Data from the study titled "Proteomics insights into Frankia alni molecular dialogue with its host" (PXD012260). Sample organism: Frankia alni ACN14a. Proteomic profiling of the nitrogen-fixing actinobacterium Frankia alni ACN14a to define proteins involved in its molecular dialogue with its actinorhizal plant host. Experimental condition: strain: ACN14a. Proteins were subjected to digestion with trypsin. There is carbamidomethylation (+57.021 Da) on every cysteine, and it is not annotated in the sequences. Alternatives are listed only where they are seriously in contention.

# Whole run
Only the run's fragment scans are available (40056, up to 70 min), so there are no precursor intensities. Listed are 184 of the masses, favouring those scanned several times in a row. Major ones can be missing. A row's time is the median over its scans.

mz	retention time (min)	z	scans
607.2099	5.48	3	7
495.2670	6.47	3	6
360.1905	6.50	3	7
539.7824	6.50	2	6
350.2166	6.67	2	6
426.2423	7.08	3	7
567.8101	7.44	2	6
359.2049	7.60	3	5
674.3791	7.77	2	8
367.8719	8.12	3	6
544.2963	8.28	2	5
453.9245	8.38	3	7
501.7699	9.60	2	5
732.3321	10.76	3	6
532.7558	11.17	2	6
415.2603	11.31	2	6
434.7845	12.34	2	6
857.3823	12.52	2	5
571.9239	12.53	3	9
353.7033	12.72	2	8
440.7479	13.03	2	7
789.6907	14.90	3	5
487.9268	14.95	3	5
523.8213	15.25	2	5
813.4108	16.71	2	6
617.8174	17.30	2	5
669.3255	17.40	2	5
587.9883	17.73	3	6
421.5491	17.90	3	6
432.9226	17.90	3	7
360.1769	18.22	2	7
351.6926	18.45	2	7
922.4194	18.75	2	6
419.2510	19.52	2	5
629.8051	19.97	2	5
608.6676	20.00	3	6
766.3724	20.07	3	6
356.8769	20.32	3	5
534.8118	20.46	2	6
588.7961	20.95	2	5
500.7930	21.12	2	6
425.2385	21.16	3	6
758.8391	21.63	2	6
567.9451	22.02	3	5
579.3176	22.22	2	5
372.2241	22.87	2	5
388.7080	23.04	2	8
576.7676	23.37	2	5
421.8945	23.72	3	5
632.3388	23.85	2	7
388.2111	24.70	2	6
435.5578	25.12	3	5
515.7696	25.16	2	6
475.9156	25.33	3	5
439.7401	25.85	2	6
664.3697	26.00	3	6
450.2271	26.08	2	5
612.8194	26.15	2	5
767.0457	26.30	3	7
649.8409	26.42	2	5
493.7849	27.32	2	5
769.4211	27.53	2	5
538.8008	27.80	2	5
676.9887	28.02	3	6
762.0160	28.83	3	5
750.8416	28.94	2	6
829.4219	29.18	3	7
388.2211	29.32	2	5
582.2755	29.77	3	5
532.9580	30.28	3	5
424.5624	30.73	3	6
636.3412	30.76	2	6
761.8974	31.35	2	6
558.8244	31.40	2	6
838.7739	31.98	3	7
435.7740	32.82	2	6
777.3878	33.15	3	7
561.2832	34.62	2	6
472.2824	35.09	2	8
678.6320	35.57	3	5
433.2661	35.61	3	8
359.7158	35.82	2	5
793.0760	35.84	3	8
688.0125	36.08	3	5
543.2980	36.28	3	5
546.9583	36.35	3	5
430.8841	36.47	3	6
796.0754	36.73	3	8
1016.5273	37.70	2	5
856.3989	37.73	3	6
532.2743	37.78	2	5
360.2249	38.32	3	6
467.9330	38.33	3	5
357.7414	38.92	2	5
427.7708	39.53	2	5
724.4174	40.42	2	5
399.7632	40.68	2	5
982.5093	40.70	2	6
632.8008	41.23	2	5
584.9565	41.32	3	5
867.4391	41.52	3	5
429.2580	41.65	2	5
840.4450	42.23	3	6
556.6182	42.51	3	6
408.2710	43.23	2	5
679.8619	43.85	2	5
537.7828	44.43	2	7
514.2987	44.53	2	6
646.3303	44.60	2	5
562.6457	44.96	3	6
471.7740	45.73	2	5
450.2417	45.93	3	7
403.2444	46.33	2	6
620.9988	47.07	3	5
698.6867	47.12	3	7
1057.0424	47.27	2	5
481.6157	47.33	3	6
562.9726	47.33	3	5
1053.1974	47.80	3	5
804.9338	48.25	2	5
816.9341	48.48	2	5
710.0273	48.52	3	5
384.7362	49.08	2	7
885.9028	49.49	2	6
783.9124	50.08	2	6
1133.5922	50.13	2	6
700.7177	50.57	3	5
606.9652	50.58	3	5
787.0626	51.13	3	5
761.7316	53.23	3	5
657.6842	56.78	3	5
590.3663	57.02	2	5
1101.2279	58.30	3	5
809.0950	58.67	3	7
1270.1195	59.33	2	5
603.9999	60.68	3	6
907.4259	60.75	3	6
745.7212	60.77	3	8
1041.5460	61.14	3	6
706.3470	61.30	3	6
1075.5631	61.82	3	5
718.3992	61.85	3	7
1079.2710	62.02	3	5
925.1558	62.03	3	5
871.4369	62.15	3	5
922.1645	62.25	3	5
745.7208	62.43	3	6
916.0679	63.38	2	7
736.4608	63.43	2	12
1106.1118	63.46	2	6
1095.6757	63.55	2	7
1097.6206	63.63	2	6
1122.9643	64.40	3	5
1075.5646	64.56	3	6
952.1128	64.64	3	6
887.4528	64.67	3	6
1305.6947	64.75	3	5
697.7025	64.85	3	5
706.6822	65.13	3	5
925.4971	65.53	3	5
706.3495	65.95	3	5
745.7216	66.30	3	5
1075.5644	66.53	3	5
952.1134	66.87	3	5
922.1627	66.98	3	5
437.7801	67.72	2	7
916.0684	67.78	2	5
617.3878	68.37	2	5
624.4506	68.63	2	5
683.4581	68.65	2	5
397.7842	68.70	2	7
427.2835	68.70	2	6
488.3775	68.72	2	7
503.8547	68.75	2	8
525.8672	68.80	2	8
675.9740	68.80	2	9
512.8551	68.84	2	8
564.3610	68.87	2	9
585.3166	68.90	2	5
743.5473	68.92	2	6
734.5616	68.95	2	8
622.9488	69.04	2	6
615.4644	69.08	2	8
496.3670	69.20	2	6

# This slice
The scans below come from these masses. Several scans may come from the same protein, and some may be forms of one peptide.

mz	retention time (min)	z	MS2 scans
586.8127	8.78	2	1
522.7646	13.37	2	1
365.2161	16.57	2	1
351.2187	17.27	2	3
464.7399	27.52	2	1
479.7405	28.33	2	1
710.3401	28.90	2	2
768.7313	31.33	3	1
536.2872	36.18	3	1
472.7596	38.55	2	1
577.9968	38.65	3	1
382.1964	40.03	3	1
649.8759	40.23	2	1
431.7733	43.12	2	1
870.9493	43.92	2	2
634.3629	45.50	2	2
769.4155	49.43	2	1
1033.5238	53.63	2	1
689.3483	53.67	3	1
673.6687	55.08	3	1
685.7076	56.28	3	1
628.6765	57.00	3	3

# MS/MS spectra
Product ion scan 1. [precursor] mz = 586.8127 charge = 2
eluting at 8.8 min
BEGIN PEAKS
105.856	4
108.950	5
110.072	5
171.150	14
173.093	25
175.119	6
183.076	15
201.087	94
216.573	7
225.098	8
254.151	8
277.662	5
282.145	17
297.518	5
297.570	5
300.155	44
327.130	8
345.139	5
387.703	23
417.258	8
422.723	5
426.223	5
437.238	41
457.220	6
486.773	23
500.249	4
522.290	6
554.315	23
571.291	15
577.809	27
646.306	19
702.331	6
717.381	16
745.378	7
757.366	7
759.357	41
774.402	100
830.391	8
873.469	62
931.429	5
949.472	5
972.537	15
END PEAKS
Annotation:
  417.258 y_3 +NRK
  554.315 y_4 +H
  717.381 y_5 +Y
  774.402 y_6 +G
  387.703 y_6++
  873.469 y_7 +V
  437.238 y_7++
  972.537 y_8 +V
  486.773 y_8++
  522.290 y_9++ +A
  201.087 b_2 +EA
  300.155 b_3 +V
  183.076 b_2-H2O
  282.145 b_3-H2O
  173.093 a_2
  577.809 p-H2O++
  457.220 internal VGYH
  110.072 imm H
Candidate: EAVVGYHNRK (0.99)
From: alanine transaminase (FRAAL0078, Q0RUH9)
Probable co-eluting peptide: ENTAGMATSHR (2+), giving y_1 175.119, b_3 345.139, y_5 571.291, y_6 702.331, y_7 759.357, y_8 830.391

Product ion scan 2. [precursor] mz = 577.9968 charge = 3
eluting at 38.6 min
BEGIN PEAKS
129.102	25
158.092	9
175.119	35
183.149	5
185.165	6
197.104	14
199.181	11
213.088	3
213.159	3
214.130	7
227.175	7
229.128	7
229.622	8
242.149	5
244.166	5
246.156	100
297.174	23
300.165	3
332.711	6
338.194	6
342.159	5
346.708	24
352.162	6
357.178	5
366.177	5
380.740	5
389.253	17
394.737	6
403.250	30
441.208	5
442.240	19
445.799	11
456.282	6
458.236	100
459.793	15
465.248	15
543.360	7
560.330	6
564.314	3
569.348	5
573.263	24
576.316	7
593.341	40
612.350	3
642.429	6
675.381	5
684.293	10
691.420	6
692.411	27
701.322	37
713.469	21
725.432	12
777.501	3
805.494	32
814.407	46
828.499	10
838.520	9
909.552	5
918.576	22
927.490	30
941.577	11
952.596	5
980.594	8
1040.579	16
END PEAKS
Annotation:
  175.119 y_1 +R
  246.156 y_2 +A
  458.236 y_4 +PD
  229.622 y_4++
  573.263 y_5 +D
  701.322 y_6 +Q
  814.407 y_7 +L
  927.490 y_8 +I
  1040.579 y_9 +L
  456.282 b_4
  593.341 b_5 +H
  297.174 b_5++
  692.411 b_6 +V
  346.708 b_6++
  805.494 b_7 +L
  403.250 b_7++
  918.576 b_8 +I
  459.793 b_8++
  158.092 y_1-NH3
  229.128 y_2-NH3
  441.208 y_4-NH3
  684.293 y_6-NH3
  342.159 y_6-H2O++
  576.316 b_5-NH3
  675.381 b_6-NH3
  338.194 b_6-NH3++
  394.737 b_7-NH3++
  777.501 a_7
  185.165 internal VI-CO
  199.181 internal LI-CO
  213.088 internal DP
  213.159 internal VI
  227.175 internal LI
  242.149 internal LQ
  352.162 internal DHV
  357.178 internal LQD
  366.177 internal IDH
  465.248 internal VIDH
Candidate: KVIDHVLILQDPDAR (0.99)
From: Hydrolase (FRAAL3408, Q0RKA6)

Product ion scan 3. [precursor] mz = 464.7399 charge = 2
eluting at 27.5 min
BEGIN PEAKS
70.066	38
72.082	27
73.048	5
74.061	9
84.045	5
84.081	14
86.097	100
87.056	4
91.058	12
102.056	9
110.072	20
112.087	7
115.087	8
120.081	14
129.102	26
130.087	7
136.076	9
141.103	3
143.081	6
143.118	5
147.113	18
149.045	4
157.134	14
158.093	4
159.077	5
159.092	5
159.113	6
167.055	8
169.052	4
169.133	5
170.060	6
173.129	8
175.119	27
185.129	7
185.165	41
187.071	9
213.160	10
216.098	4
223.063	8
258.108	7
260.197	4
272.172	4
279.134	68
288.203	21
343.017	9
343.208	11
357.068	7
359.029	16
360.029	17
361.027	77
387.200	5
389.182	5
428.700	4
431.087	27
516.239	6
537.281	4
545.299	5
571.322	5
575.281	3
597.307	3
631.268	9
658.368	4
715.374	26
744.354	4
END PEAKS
Annotation:
  175.119 y_1 +R
  387.200 y_3 +PD
  516.239 y_4 +E
  631.268 y_5 +D
  744.354 y_6 +I
  185.129 b_2 +LA
  158.093 y_1-NH3
  157.134 a_2
  70.066 imm P
  84.045 imm E-H2O
  86.097 imm L/I
  102.056 imm E
  112.087 imm R-NH3
Candidate: LAIDEPDR (0.99)
From: Hydrolase (FRAAL3408, Q0RKA6)

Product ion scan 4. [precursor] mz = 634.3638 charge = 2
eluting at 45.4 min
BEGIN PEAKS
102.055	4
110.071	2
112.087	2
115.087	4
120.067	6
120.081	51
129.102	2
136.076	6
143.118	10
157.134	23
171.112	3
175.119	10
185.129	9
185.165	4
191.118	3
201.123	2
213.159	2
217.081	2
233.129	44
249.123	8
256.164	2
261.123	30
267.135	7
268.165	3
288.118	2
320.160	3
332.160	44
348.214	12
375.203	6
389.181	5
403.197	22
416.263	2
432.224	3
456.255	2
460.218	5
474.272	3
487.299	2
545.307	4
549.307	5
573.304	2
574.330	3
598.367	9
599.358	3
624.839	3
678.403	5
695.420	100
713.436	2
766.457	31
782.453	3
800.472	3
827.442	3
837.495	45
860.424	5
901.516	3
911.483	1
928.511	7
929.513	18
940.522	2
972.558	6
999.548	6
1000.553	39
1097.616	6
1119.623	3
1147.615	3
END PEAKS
Annotation:
  175.119 y_1 +R
  598.367 y_6
  695.420 y_7 +P
  348.214 y_7++
  766.457 y_8 +A
  837.495 y_9 +A
  1000.553 y_10 +Y
  1097.616 y_11 +P
  549.307 y_11++
  171.112 b_2 +GI
  268.165 b_3 +P
  573.304 b_6 +YAA
  143.118 a_2
  545.307 a_6
  233.129 internal PY-CO
  261.123 internal PY
  332.160 internal PYA
  403.197 internal PYAA
  112.087 imm R-NH3
  136.076 imm Y
Candidate: GIPYAAPPVGGLR (0.99)
From: Carboxylic ester hydrolase (FRAAL0556, Q0RT70)

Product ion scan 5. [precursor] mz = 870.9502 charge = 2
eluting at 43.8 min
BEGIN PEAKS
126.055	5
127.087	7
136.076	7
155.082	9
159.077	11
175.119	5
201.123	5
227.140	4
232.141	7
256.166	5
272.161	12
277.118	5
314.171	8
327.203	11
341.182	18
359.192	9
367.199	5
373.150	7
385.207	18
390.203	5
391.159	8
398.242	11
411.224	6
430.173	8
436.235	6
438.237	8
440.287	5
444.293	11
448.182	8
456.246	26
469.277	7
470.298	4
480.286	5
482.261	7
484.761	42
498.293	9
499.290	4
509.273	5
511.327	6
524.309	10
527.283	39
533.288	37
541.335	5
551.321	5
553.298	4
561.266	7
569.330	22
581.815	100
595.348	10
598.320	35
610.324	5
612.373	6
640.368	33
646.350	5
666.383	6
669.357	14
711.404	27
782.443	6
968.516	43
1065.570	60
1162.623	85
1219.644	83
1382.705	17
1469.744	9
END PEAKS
Annotation:
  175.119 y_1 +R
  232.141 y_2 +G
  444.293 y_4 +VL
  646.350 y_6 +SD
  436.235 y_8++ +PQ
  968.516 y_9 +P
  484.761 y_9++
  1065.570 y_10 +P
  533.288 y_10++
  1162.623 y_11 +P
  581.815 y_11++
  1219.644 y_12 +G
  610.324 y_12++
  1382.705 y_13 +Y
  1469.744 y_14 +S
  159.077 b_2 +SA
  272.161 b_3 +L
  359.192 b_4 +S
  341.182 b_4-H2O
  561.266 b_6-H2O
  127.087 internal GP-CO
  155.082 internal GP
  201.123 internal LS
  385.207 internal DVLG
  136.076 imm Y
Candidate: SALSYGPPPPQSDVLGR (0.99)
From: Carboxylic ester hydrolase (FRAAL0556, Q0RT70)

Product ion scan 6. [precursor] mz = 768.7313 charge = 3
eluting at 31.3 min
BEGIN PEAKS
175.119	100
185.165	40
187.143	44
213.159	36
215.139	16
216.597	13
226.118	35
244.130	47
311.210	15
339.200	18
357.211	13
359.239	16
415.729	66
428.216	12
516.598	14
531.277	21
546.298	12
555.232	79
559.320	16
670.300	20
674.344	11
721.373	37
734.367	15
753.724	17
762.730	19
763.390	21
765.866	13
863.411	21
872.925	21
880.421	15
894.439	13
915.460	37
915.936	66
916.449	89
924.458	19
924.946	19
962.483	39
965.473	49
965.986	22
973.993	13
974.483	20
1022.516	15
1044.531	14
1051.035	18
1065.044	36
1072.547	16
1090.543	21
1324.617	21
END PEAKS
Annotation:
  175.119 y_1 +R
  359.239 y_3 +AL
  559.320 y_5 +AE
  674.344 y_6 +D
  415.729 y_7++ +R
  924.458 y_16++
  973.993 y_17++ +V
  244.130 b_3 +AAT
  357.211 b_4 +L
  872.925 b_16++
  1065.044 b_20++
  880.421 y_15-NH3++
  915.460 y_16-H2O++
  915.936 y_16-NH3++
  965.473 y_17-NH3++
  1072.547 y_19-NH3++
  226.118 b_3-H2O
  339.200 b_4-H2O
  762.730 p-NH3+++
  185.165 internal LV-CO
  187.143 internal TL-CO
  213.159 internal LV
  215.139 internal TL
Candidate: AATLVATEANRYPDRDAEALR via the M+1 peak (0.90)
From: Histidinol-phosphate aminotransferase (hisC, Q0RFU7)

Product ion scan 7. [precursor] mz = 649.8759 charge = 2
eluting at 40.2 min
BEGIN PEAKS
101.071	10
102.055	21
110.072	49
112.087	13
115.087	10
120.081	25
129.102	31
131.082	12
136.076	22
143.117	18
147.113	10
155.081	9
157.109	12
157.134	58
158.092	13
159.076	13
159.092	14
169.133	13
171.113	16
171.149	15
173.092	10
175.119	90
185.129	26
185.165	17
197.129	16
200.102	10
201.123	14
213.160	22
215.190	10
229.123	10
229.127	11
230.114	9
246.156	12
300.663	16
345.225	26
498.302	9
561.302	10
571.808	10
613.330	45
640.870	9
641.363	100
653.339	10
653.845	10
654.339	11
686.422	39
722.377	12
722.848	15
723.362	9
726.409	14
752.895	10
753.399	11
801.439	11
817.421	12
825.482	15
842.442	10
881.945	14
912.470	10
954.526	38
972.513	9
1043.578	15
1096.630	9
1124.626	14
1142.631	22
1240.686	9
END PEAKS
Annotation:
  175.119 y_1 +R
  246.156 y_2 +A
  345.225 y_3 +V
  686.422 y_6 +IVE
  801.439 y_7 +D
  1043.578 y_9 +LE
  1142.631 y_10 +V
  498.302 b_4
  613.330 b_5 +D
  726.409 b_6 +I
  825.482 b_7 +V
  954.526 b_8 +E
  1124.626 b_10 +VA
  157.109 y_1-H2O
  158.092 y_1-NH3
  229.127 y_2-NH3
  912.470 y_8-H2O
  1096.630 a_10
  640.870 p-H2O++
  641.363 p-NH3++
  143.117 internal VA-CO
  171.113 internal VA
  185.165 internal VL-CO
  213.160 internal VL
  102.055 imm E
  112.087 imm R-NH3
Candidate: RVLEDIVEVAR (0.99)
From: alanine transaminase (FRAAL0078, Q0RUH9)

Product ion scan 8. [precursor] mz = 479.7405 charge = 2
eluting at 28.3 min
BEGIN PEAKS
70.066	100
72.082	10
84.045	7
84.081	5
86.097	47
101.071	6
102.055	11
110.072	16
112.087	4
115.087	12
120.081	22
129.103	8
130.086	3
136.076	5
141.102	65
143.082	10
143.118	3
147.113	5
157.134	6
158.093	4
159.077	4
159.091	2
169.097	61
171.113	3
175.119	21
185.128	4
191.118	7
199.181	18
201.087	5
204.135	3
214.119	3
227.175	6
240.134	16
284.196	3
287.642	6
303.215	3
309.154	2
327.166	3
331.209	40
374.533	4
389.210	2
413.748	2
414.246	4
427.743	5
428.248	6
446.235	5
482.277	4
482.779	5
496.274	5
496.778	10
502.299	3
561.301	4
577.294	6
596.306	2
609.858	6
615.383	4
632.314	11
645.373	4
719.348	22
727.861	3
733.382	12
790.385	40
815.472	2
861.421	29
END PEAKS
Annotation:
  175.119 y_1 +R
  331.209 y_3 +GV
  446.235 y_4 +D
  632.314 y_5 +W
  719.348 y_6 +S
  790.385 y_7 +A
  861.421 y_8 +A
  169.097 b_2 +PA
  240.134 b_3 +A
  327.166 b_4 +S
  158.093 y_1-NH3
  309.154 b_4-H2O
  141.102 a_2
  115.087 internal AA-CO
  143.082 internal AA
  159.077 internal AS
  70.066 imm P
  72.082 imm V
  112.087 imm R-NH3
  159.091 imm W
Candidate: PAASWDGVR (0.99)
From: Carboxylic ester hydrolase (FRAAL0556, Q0RT70)

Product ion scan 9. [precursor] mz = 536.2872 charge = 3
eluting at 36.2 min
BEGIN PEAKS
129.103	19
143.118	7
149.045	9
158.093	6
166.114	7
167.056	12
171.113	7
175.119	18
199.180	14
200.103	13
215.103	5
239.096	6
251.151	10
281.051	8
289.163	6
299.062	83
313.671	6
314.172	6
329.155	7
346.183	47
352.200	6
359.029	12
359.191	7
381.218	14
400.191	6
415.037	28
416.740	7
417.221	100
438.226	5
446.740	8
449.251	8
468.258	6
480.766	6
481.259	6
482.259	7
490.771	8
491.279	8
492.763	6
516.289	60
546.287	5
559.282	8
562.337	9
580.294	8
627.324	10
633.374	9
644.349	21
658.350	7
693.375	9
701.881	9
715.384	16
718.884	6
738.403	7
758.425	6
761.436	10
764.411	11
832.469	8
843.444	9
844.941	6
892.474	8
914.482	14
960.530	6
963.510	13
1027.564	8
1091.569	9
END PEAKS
Annotation:
  175.119 y_1 +R
  289.163 y_3 +GG
  346.183 y_4 +G
  417.221 y_5 +A
  516.289 y_6 +V
  644.349 y_7 +Q
  715.384 y_8 +A
  843.444 y_9 +Q
  914.482 y_10 +A
  1027.564 y_11 +L
  738.403 y_15++
  580.294 b_5
  693.375 b_6 +L
  764.411 b_7 +A
  892.474 b_8 +Q
  446.740 b_8++
  963.510 b_9 +A
  482.259 b_9++
  1091.569 b_10 +Q
  546.287 b_10++
  158.093 y_1-NH3
  329.155 y_4-NH3
  400.191 y_5-NH3
  627.324 y_7-NH3
  438.226 b_8-NH3++
  143.118 internal VA-CO
  171.113 internal VA
  200.103 internal AQ
  251.151 internal LH
  352.200 internal TLH
  449.251 internal PTLH
  562.337 internal PTLHL
  633.374 internal PTLHLA
Candidate: MPTLHLAQAQVAGGGR (0.99)
From: Carboxylic ester hydrolase (FRAAL0556, Q0RT70)

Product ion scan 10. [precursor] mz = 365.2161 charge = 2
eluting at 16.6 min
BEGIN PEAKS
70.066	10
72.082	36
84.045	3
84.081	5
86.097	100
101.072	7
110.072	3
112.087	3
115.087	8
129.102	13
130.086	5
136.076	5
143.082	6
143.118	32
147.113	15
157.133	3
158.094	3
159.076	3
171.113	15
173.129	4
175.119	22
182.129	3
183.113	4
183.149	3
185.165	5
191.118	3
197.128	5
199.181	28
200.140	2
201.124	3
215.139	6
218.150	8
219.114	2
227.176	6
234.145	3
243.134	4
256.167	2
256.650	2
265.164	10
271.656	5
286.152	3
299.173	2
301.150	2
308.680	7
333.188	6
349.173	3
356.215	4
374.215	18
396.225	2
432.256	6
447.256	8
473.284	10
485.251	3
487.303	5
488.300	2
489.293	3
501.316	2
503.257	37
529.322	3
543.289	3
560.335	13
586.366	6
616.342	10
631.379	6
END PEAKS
Annotation:
  175.119 y_1 +R
  487.303 y_5
  616.342 y_6 +E
  308.680 y_6++
  243.134 b_2 +LE
  158.094 y_1-NH3
  215.139 a_2
  356.215 p-H2O++
  72.082 imm V
  84.045 imm E-H2O
  86.097 imm L/I
  112.087 imm R-NH3
Candidate: LEAVAAR (0.25); LGEAIAR (0.05)
Another sequence also explains some of the peaks.

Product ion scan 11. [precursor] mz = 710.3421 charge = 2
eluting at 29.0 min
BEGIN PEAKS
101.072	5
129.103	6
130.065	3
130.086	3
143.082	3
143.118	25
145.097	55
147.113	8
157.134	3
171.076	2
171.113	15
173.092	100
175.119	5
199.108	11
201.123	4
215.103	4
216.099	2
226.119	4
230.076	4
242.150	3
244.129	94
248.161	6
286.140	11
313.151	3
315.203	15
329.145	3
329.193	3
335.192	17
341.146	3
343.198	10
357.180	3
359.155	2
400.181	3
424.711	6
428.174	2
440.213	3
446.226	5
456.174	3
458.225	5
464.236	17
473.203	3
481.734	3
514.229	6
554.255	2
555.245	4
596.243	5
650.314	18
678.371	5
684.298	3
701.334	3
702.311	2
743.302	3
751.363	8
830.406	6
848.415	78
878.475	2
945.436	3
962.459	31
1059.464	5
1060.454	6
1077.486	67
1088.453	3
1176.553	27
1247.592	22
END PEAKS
Annotation:
  147.113 y_1 +K
  248.161 y_2 +T
  335.192 y_3 +S
  464.236 y_4 +E
  650.314 y_5 +W
  751.363 y_6 +T
  848.415 y_7 +P
  424.711 y_7++
  962.459 y_8 +N
  481.734 y_8++
  1077.486 y_9 +D
  1176.553 y_10 +V
  1247.592 y_11 +A
  173.092 b_2 +TA
  244.129 b_3 +A
  343.198 b_4 +V
  458.225 b_5 +D
  129.103 y_1-H2O
  130.086 y_1-NH3
  446.226 y_4-H2O
  830.406 y_7-H2O
  945.436 y_8-NH3
  1060.454 y_9-NH3
  226.119 b_3-H2O
  440.213 b_5-H2O
  554.255 b_6-H2O
  555.245 b_6-NH3
  145.097 a_2
  315.203 a_4
  701.334 p-H2O++
  143.082 internal AA
  143.118 internal AV-CO
  171.113 internal AV
  199.108 internal PT
  215.103 internal VD
  230.076 internal DN
  242.150 internal AAV
  286.140 internal AVD
  313.151 internal NPT
  329.145 internal VDN
  357.180 internal AAVD
  400.181 internal AVDN
  514.229 internal PTWE
  702.311 internal PTWEST
Candidate: TAAVDNPTWESTK (0.99)
From: Hydrolase (FRAAL3408, Q0RKA6)

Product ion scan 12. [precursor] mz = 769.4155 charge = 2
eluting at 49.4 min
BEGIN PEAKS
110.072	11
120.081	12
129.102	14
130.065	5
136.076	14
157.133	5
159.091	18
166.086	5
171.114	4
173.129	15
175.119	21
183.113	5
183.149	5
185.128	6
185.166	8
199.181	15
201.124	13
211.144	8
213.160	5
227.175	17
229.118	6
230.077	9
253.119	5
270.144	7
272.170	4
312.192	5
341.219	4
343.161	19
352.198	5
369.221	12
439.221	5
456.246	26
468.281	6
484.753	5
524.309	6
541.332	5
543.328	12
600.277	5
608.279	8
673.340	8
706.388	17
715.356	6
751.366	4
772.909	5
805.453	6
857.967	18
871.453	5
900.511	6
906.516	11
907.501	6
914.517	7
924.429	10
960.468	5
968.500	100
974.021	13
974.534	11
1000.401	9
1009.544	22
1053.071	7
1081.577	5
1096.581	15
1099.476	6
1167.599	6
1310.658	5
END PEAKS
Annotation:
  175.119 y_1 +R
  272.170 y_2 +P
  369.221 y_3 +P
  715.356 y_6 +SCV
  871.453 y_8 +GV
  968.500 y_9 +P
  484.753 y_9++
  1081.577 y_10 +I
  1310.658 y_12 +ND
  227.175 b_2 +LL
  341.219 b_3 +N
  456.246 b_4 +D
  352.198 y_3-NH3
  439.221 b_4-NH3
  805.453 b_8-NH3
  199.181 a_2
  343.161 internal LND
  600.277 internal PGVSCV
Candidate: LLNDIPGVSCVPPR via the M+1 peak (0.90)
From: alanine transaminase (FRAAL0078, Q0RUH9)

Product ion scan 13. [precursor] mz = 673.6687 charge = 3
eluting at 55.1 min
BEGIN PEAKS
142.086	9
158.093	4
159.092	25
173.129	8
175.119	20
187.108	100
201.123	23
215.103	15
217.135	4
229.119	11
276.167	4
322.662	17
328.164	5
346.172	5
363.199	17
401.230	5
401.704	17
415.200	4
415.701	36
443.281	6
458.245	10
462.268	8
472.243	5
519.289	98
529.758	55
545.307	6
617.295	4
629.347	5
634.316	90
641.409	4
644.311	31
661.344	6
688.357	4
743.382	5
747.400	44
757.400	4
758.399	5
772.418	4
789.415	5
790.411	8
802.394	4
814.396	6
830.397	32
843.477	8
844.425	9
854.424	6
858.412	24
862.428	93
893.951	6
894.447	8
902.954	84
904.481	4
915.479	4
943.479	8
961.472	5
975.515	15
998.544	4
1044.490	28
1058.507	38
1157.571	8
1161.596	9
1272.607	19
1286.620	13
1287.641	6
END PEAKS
Annotation:
  175.119 y_1 +R
  276.167 y_2 +T
  363.199 y_3 +S
  462.268 y_4 +V
  519.289 y_5 +G
  634.316 y_6 +D
  747.400 y_7 +I
  862.428 y_8 +D
  975.515 y_9 +I
  1161.596 y_10 +W
  854.424 y_14++
  902.954 y_15++ +P
  215.103 b_2 +DV
  743.382 b_6
  858.412 b_7 +D
  1044.490 b_8 +W
  1157.571 b_9 +I
  1272.607 b_10 +D
  158.093 y_1-NH3
  346.172 y_3-NH3
  617.295 y_6-NH3
  893.951 y_15-H2O++
  894.447 y_15-NH3++
  943.479 y_16-H2O++
  187.108 a_2
  201.123 internal ID-CO
  229.119 internal ID
  401.230 internal PFR
  415.200 internal DWI
  644.311 internal PFRQD
  830.397 internal PFRQDW
  159.092 imm W
Candidate: DVPFRQDWIDIDGVSTR (0.99)
From: Hydrolase (FRAAL3408, Q0RKA6)

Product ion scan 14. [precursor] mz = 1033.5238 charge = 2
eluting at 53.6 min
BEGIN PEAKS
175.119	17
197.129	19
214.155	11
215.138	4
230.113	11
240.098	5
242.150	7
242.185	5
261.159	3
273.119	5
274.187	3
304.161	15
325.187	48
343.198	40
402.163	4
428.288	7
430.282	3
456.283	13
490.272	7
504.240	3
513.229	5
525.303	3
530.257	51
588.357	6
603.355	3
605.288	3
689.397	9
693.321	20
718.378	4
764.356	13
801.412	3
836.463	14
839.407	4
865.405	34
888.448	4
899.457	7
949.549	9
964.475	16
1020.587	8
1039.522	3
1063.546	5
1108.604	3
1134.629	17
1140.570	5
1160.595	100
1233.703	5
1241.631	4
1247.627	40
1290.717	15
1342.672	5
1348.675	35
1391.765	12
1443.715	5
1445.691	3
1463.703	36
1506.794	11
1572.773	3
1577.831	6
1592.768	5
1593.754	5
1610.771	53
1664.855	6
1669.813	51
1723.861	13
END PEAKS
Annotation:
  175.119 y_1 +R
  304.161 y_2 +E
  530.257 y_4 +PE
  693.321 y_5 +Y
  764.356 y_6 +A
  865.405 y_7 +T
  964.475 y_8 +V
  1063.546 y_9 +V
  1160.595 y_10 +P
  1247.627 y_11 +S
  1348.675 y_12 +T
  1463.703 y_13 +D
  1610.771 y_14 +F
  1723.861 y_15 +I
  215.138 b_2 +LT
  343.198 b_3 +Q
  456.283 b_4 +I
  603.355 b_5 +F
  718.378 b_6 +D
  513.229 y_4-NH3
  1445.691 y_13-H2O
  1592.768 y_14-H2O
  1593.754 y_14-NH3
  197.129 b_2-H2O
  325.187 b_3-H2O
  801.412 b_7-H2O
  888.448 b_8-H2O
  428.288 a_4
  214.155 internal QI-CO
  230.113 internal TQ
  242.150 internal QI
  261.159 internal IF
Candidate: LTQIFDTSPVVTAYPEER (0.99)
From: Carboxylic ester hydrolase (FRAAL0556, Q0RT70)

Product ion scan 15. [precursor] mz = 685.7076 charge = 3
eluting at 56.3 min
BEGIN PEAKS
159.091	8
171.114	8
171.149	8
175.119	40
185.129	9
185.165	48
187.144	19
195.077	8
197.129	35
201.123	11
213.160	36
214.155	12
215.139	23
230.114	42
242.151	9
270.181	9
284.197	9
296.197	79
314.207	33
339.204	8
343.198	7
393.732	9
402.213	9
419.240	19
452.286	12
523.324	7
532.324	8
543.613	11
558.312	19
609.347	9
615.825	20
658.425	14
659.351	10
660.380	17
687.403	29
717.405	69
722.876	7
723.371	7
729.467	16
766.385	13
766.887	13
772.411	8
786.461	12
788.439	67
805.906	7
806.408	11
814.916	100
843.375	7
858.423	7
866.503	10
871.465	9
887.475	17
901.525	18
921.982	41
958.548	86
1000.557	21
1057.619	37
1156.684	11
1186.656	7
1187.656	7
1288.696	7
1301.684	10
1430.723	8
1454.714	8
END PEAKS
Annotation:
  175.119 y_1 +R
  786.461 y_7
  393.732 y_7++
  558.312 y_10++ +LTD
  615.825 y_11++ +D
  722.876 y_13++ +VD
  766.385 y_14++ +S
  814.916 y_15++ +P
  871.465 y_16++ +L
  921.982 y_17++ +T
  213.160 b_2 +IV
  314.207 b_3 +T
  805.906 y_15-H2O++
  806.408 y_15-NH3++
  296.197 b_3-H2O
  185.165 a_2
  766.887 y_14++ M+1
Candidate: IVTLPSVDDLTDAVGRIDR (0.99)
From: alanine transaminase (FRAAL0078, Q0RUH9)
Probable co-eluting peptide: TQIAVLEDSVLVEHFVTR (3+), giving b_2 230.114, b_3 343.198, y_7 887.475, y_8 1000.557, y_10 1186.656, y_11 1301.684, y_12 1430.723

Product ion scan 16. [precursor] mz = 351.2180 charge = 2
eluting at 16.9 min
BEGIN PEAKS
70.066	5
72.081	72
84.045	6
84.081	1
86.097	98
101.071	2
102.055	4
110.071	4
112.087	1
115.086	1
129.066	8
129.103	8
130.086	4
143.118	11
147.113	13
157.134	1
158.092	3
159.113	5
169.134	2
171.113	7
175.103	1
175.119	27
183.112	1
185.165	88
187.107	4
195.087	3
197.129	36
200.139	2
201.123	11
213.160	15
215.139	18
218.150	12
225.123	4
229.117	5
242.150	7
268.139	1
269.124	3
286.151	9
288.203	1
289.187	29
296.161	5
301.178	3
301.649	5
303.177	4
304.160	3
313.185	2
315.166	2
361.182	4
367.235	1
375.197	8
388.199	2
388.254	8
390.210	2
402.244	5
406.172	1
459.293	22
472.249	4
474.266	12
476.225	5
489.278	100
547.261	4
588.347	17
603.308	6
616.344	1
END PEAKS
Annotation:
  175.119 y_1 +R
  303.177 y_3 +AG
  390.210 y_4 +S
  489.278 y_5 +V
  588.347 y_6 +V
  213.160 b_2 +LV
  158.092 y_1-NH3
  286.151 y_3-NH3
  472.249 y_5-NH3
  185.165 a_2
  101.071 internal AG-CO
  129.066 internal AG
  159.113 internal VS-CO
  187.107 internal VS
  315.166 internal VSAG
  72.081 imm V
  86.097 imm L/I
  112.087 imm R-NH3
Candidate: LVVSAGR (0.80)

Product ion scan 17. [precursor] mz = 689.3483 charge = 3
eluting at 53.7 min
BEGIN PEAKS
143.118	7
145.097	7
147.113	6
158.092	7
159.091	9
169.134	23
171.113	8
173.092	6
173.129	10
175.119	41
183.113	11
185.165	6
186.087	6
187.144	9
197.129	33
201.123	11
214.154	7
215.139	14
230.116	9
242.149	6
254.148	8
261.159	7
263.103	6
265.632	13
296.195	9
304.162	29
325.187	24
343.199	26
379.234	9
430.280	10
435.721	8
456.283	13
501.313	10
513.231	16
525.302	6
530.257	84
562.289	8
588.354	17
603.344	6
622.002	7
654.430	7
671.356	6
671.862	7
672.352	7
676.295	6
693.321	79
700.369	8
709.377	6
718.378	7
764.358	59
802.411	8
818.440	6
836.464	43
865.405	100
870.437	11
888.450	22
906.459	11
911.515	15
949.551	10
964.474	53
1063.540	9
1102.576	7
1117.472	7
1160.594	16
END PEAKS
The same neutral mass as scan 14, at another charge and at about the same time. The peaks in common include that scan's y_2, y_4, y_5, y_6, y_7, y_8, y_9 and y_10.
Annotation:
  175.119 y_1 +R
  304.162 y_2 +E
  530.257 y_4 +PE
  265.632 y_4++
  693.321 y_5 +Y
  764.358 y_6 +A
  865.405 y_7 +T
  964.474 y_8 +V
  1063.540 y_9 +V
  1160.594 y_10 +P
  215.139 b_2 +LT
  343.199 b_3 +Q
  456.283 b_4 +I
  718.378 b_6 +FD
  906.459 b_8 +TS
  1102.576 b_10 +PV
  158.092 y_1-NH3
  513.231 y_4-NH3
  676.295 y_5-NH3
  197.129 b_2-H2O
  325.187 b_3-H2O
  700.369 b_6-H2O
  888.450 b_8-H2O
  187.144 a_2
  145.097 internal TA-CO
  173.092 internal TA
  173.129 internal VT-CO
  183.113 internal VT-H2O
  201.123 internal VT
  214.154 internal QI-CO
  230.116 internal TQ
  242.149 internal QI
  261.159 internal IF
  263.103 internal FD
  296.195 internal PVV
Candidate: LTQIFDTSPVVTAYPEER (0.90)
From: Carboxylic ester hydrolase (FRAAL0556, Q0RT70)

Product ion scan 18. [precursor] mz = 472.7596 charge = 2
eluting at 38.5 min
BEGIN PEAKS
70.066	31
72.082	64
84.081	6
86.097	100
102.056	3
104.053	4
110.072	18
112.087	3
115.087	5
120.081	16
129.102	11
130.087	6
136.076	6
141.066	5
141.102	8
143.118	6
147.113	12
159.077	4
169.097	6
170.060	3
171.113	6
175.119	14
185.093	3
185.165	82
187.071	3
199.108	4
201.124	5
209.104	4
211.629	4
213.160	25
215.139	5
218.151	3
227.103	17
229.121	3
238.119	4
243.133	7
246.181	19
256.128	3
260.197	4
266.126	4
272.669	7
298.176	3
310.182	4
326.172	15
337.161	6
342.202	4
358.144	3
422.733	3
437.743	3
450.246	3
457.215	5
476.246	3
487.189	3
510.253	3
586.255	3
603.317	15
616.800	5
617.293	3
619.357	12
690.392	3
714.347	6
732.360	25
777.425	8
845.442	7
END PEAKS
Annotation:
  147.113 y_1 +K
  246.181 y_2 +V
  603.317 y_5 +MPE
  732.360 y_6 +E
  845.442 y_7 +L
  213.160 b_2 +VL
  342.202 b_3 +E
  129.102 y_1-H2O
  130.087 y_1-NH3
  714.347 y_6-H2O
  185.165 a_2
  199.108 internal PE-CO
  201.124 internal EV-CO
  215.139 internal LE-CO
  227.103 internal PE
  229.121 internal EV
  243.133 internal LE
  326.172 internal PEV
  358.144 internal EMP
  457.215 internal MPEV
  487.189 internal EMPE
  70.066 imm P
  72.082 imm V
  84.081 imm K-NH3
  86.097 imm L/I
  102.056 imm E
  104.053 imm M
Candidate: VLEMPEVK (0.98)
From: Hydrolase (FRAAL3408, Q0RKA6)

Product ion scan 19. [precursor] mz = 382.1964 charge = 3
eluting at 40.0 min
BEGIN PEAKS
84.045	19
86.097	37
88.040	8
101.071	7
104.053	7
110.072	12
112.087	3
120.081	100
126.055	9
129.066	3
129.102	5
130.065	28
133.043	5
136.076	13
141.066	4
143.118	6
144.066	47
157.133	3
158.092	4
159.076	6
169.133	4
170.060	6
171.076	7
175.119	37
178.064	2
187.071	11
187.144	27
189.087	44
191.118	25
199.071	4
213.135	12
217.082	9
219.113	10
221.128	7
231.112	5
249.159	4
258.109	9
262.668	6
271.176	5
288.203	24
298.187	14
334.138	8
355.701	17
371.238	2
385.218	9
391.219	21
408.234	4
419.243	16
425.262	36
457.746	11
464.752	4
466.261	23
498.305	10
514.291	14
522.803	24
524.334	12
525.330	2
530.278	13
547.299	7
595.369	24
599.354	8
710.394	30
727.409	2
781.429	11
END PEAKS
Annotation:
  175.119 y_1 +R
  288.203 y_2 +L
  425.262 y_3 +H
  213.135 y_3++
  524.334 y_4 +V
  262.668 y_4++
  595.369 y_5 +A
  298.187 y_5++
  710.394 y_6 +D
  355.701 y_6++
  781.429 y_7 +A
  391.219 y_7++
  464.752 y_8++ +F
  217.082 b_2 +DT
  158.092 y_1-NH3
  271.176 y_2-NH3
  408.234 y_3-NH3
  199.071 b_2-H2O
  88.040 a_1
  189.087 a_2
  159.076 internal AD-CO
  187.071 internal AD
  191.118 internal FA-CO
  219.113 internal FA
  258.109 internal ADA
  334.138 internal FAD
  86.097 imm L/I
  110.072 imm H
  112.087 imm R-NH3
  120.081 imm F
Candidate: DTFADAVHLR (0.99)
From: Terpene synthase (FRAAL6507, Q0RBQ4)
Probable co-eluting peptide: TLRLDQMIR (3+), giving b_3 371.238, y_3 419.243, y_4 547.299, b_5 599.354, b_6 727.409

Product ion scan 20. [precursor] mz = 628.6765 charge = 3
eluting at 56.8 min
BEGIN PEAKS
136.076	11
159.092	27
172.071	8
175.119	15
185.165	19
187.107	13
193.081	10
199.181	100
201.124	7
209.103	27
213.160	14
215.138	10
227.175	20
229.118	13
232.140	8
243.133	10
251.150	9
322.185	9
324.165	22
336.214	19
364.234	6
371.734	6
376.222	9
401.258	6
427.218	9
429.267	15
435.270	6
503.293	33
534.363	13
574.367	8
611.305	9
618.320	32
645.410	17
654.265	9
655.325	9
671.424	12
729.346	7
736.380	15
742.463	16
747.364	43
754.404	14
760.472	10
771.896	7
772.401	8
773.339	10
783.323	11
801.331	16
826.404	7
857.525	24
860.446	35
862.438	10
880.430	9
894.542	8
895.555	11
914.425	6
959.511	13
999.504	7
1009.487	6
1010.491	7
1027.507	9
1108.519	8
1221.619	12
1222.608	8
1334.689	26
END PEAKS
Annotation:
  187.107 y_2 +AP
  324.165 y_3 +H
  760.472 y_7
  857.525 y_8 +P
  429.267 y_8++
  736.380 y_13++
  227.175 b_2 +LI
  880.430 b_7
  1027.507 b_8 +F
  611.305 b_10++ +PP
  1334.689 b_11 +L
  1009.487 b_8-H2O
  199.181 a_2
  999.504 a_8
  322.185 internal LHA
  364.234 internal LLH
  435.270 internal LLHA
  534.363 internal PPLLL
  574.367 internal PLLLH
  645.410 internal PLLLHA
  671.424 internal PPLLLH
  159.092 imm W
  1010.491 b_8-H2O M+1
Candidate: LIWQDHSFPPLLLHAP (0.99)
From: Carboxylic ester hydrolase (FRAAL0556, Q0RT70)
Probable co-eluting peptide: GNPTVEVEVVLEDGTLGR (3+), giving b_2 172.071, y_1 175.119, y_2 232.140, y_5 503.293, y_6 618.320, y_7 747.364, y_8 860.446, y_9 959.511

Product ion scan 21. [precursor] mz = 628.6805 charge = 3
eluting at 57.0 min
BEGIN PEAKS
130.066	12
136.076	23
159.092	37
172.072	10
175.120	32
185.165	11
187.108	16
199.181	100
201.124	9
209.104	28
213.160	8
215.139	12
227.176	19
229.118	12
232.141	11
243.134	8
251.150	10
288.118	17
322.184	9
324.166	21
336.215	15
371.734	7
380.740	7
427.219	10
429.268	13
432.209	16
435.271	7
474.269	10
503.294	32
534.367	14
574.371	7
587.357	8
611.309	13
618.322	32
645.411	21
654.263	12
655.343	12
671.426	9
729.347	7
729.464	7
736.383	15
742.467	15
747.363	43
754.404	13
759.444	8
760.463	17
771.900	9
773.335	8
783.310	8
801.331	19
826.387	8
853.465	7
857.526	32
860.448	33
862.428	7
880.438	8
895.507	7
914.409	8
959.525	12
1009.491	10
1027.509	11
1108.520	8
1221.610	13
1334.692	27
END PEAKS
The same precursor as scan 20 and at about the same time. Recurring here: scan 20's b_10++, b_11, y_2, y_3, y_7, y_8, y_8++ and y_13++.
Annotation:
  187.108 y_2 +AP
  324.166 y_3 +H
  760.463 y_7
  380.740 y_7++
  857.526 y_8 +P
  429.268 y_8++
  736.383 y_13++
  227.176 b_2 +LI
  880.438 b_7
  1027.509 b_8 +F
  1221.610 b_10 +PP
  611.309 b_10++
  1334.692 b_11 +L
  862.428 b_7-H2O
  432.209 b_7-NH3++
  1009.491 b_8-H2O
  199.181 a_2
  435.271 internal LLHA
  534.367 internal PPLLL
  574.371 internal PLLLH
  645.411 internal PLLLHA
  671.426 internal PPLLLH
  159.092 imm W
Candidate: LIWQDHSFPPLLLHAP (0.90)
From: Carboxylic ester hydrolase (FRAAL0556, Q0RT70)
Probable co-eluting peptide: GNPTVEVEVVLEDGTLGR (3+), giving b_2 172.072, y_1 175.120, y_2 232.141, y_5 503.294, y_6 618.322, y_7 747.363, y_8 860.448

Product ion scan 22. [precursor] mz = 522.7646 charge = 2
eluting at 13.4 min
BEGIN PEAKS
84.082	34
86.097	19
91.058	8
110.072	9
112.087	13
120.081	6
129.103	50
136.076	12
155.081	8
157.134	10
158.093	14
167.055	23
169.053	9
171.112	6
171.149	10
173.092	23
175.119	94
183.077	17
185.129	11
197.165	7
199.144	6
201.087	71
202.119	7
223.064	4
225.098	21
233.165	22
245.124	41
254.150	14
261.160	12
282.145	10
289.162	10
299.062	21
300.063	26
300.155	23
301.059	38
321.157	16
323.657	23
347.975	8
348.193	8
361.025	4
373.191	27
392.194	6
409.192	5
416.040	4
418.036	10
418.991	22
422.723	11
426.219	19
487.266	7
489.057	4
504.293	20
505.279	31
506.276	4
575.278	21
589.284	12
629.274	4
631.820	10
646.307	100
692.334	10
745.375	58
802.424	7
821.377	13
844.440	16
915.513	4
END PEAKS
Relative to scan 1, this peptide measures about 128.10 Da lighter. The peaks in common include scan 1's b_2 and b_3. Shifted by that mass, divided by the ion's charge: scan 1's y_3 to 289.162 (y_2 here), y_4 to 426.219 (y_3 here), y_5 to 589.284 (y_4 here), y_6 to 646.307 (y_5 here), y_6++ to 323.657 (y_5++ here).
Annotation:
  175.119 y_1 +R
  289.162 y_2 +N
  426.219 y_3 +H
  589.284 y_4 +Y
  646.307 y_5 +G
  323.657 y_5++
  745.375 y_6 +V
  373.191 y_6++
  844.440 y_7 +V
  422.723 y_7++
  201.087 b_2 +EA
  300.155 b_3 +V
  158.093 y_1-NH3
  409.192 y_3-NH3
  629.274 y_5-NH3
  183.077 b_2-H2O
  282.145 b_3-H2O
  173.092 a_2
  171.112 internal AV
  171.149 internal VV-CO
  199.144 internal VV
  110.072 imm H
  112.087 imm R-NH3
  136.076 imm Y
Candidate: EAVVGYHNR (0.99)
From: alanine transaminase (FRAAL0078, Q0RUH9)

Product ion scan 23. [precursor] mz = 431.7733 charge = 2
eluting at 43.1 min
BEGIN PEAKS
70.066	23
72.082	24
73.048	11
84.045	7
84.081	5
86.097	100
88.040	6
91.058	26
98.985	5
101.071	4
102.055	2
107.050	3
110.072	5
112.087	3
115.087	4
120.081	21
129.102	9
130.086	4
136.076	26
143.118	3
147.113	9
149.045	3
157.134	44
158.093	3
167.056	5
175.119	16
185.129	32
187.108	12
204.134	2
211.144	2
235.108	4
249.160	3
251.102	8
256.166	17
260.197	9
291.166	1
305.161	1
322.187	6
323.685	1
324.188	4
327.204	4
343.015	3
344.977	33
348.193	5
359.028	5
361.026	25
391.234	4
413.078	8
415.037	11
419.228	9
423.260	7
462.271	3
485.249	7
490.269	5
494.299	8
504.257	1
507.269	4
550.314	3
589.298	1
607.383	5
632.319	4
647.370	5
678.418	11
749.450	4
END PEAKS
Annotation:
  147.113 y_1 +K
  260.197 y_2 +I
  423.260 y_3 +Y
  494.299 y_4 +A
  607.383 y_5 +L
  678.418 y_6 +A
  749.450 y_7 +A
  185.129 b_2 +LA
  256.166 b_3 +A
  129.102 y_1-H2O
  130.086 y_1-NH3
  157.134 a_2
  235.108 internal AY
  327.204 internal AALA
  348.193 internal LAY
  419.228 internal ALAY
  84.081 imm K-NH3
  86.097 imm L/I
  136.076 imm Y
Candidate: LAALAYIK (0.99)
From: Terpene synthase (FRAAL6507, Q0RBQ4)

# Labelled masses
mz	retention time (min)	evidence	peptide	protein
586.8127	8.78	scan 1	EAVVGYHNRK	alanine transaminase (Q0RUH9)
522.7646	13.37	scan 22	EAVVGYHNR	alanine transaminase (Q0RUH9)
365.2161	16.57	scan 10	LEAVAAR (only a guess)	-
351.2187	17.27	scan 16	LVVSAGR (uncertain)	-
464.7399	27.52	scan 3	LAIDEPDR	Hydrolase (Q0RKA6)
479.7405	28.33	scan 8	PAASWDGVR	Carboxylic ester hydrolase (Q0RT70)
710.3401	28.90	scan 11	TAAVDNPTWESTK	Hydrolase (Q0RKA6)
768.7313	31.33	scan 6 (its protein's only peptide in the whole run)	AATLVATEANRYPDRDAEALR via the M+1 peak	hisC (rests on one peptide)
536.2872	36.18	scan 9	MPTLHLAQAQVAGGGR	Carboxylic ester hydrolase (Q0RT70)
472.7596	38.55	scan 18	VLEMPEVK	Hydrolase (Q0RKA6)
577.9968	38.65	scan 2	KVIDHVLILQDPDAR	Hydrolase (Q0RKA6)
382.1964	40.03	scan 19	DTFADAVHLR	Terpene synthase (Q0RBQ4)
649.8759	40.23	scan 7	RVLEDIVEVAR	alanine transaminase (Q0RUH9)
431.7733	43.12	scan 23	LAALAYIK	Terpene synthase (Q0RBQ4)
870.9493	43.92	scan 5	SALSYGPPPPQSDVLGR	Carboxylic ester hydrolase (Q0RT70)
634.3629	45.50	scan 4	GIPYAAPPVGGLR	Carboxylic ester hydrolase (Q0RT70)
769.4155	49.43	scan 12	LLNDIPGVSCVPPR via the M+1 peak	alanine transaminase (Q0RUH9)
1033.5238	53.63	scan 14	LTQIFDTSPVVTAYPEER	Carboxylic ester hydrolase (Q0RT70)
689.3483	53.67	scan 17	LTQIFDTSPVVTAYPEER	Carboxylic ester hydrolase (Q0RT70)
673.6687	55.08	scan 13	DVPFRQDWIDIDGVSTR	Hydrolase (Q0RKA6)
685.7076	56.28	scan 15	IVTLPSVDDLTDAVGRIDR	alanine transaminase (Q0RUH9)
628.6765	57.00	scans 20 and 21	LIWQDHSFPPLLLHAP	Carboxylic ester hydrolase (Q0RT70)

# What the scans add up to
- Scans 1, 7, 12, 15 and 22: 5 peptides of alanine transaminase (FRAAL0078, Q0RUH9). These scans cover residues 78-87, 187-197, 315-328 and 378-396 of its 404 residues.
- Scans 2, 3, 11, 13 and 18: 5 peptides of Hydrolase (FRAAL3408, Q0RKA6). These scans cover residues 16-32, 124-131, 158-170, 202-216 and 261-268 of its 297 residues.
- Scans 4, 5, 8, 9, 14, 17, 20 and 21: 6 peptides of Carboxylic ester hydrolase (FRAAL0556, Q0RT70). These scans cover residues 119-131, 137-162, 471-486, 566-583 and 586-601 of its 601 residues.
- Scans 19 and 23: 2 peptides of Terpene synthase (FRAAL6507, Q0RBQ4). These scans cover residues 221-230 and 302-309 of its 758 residues.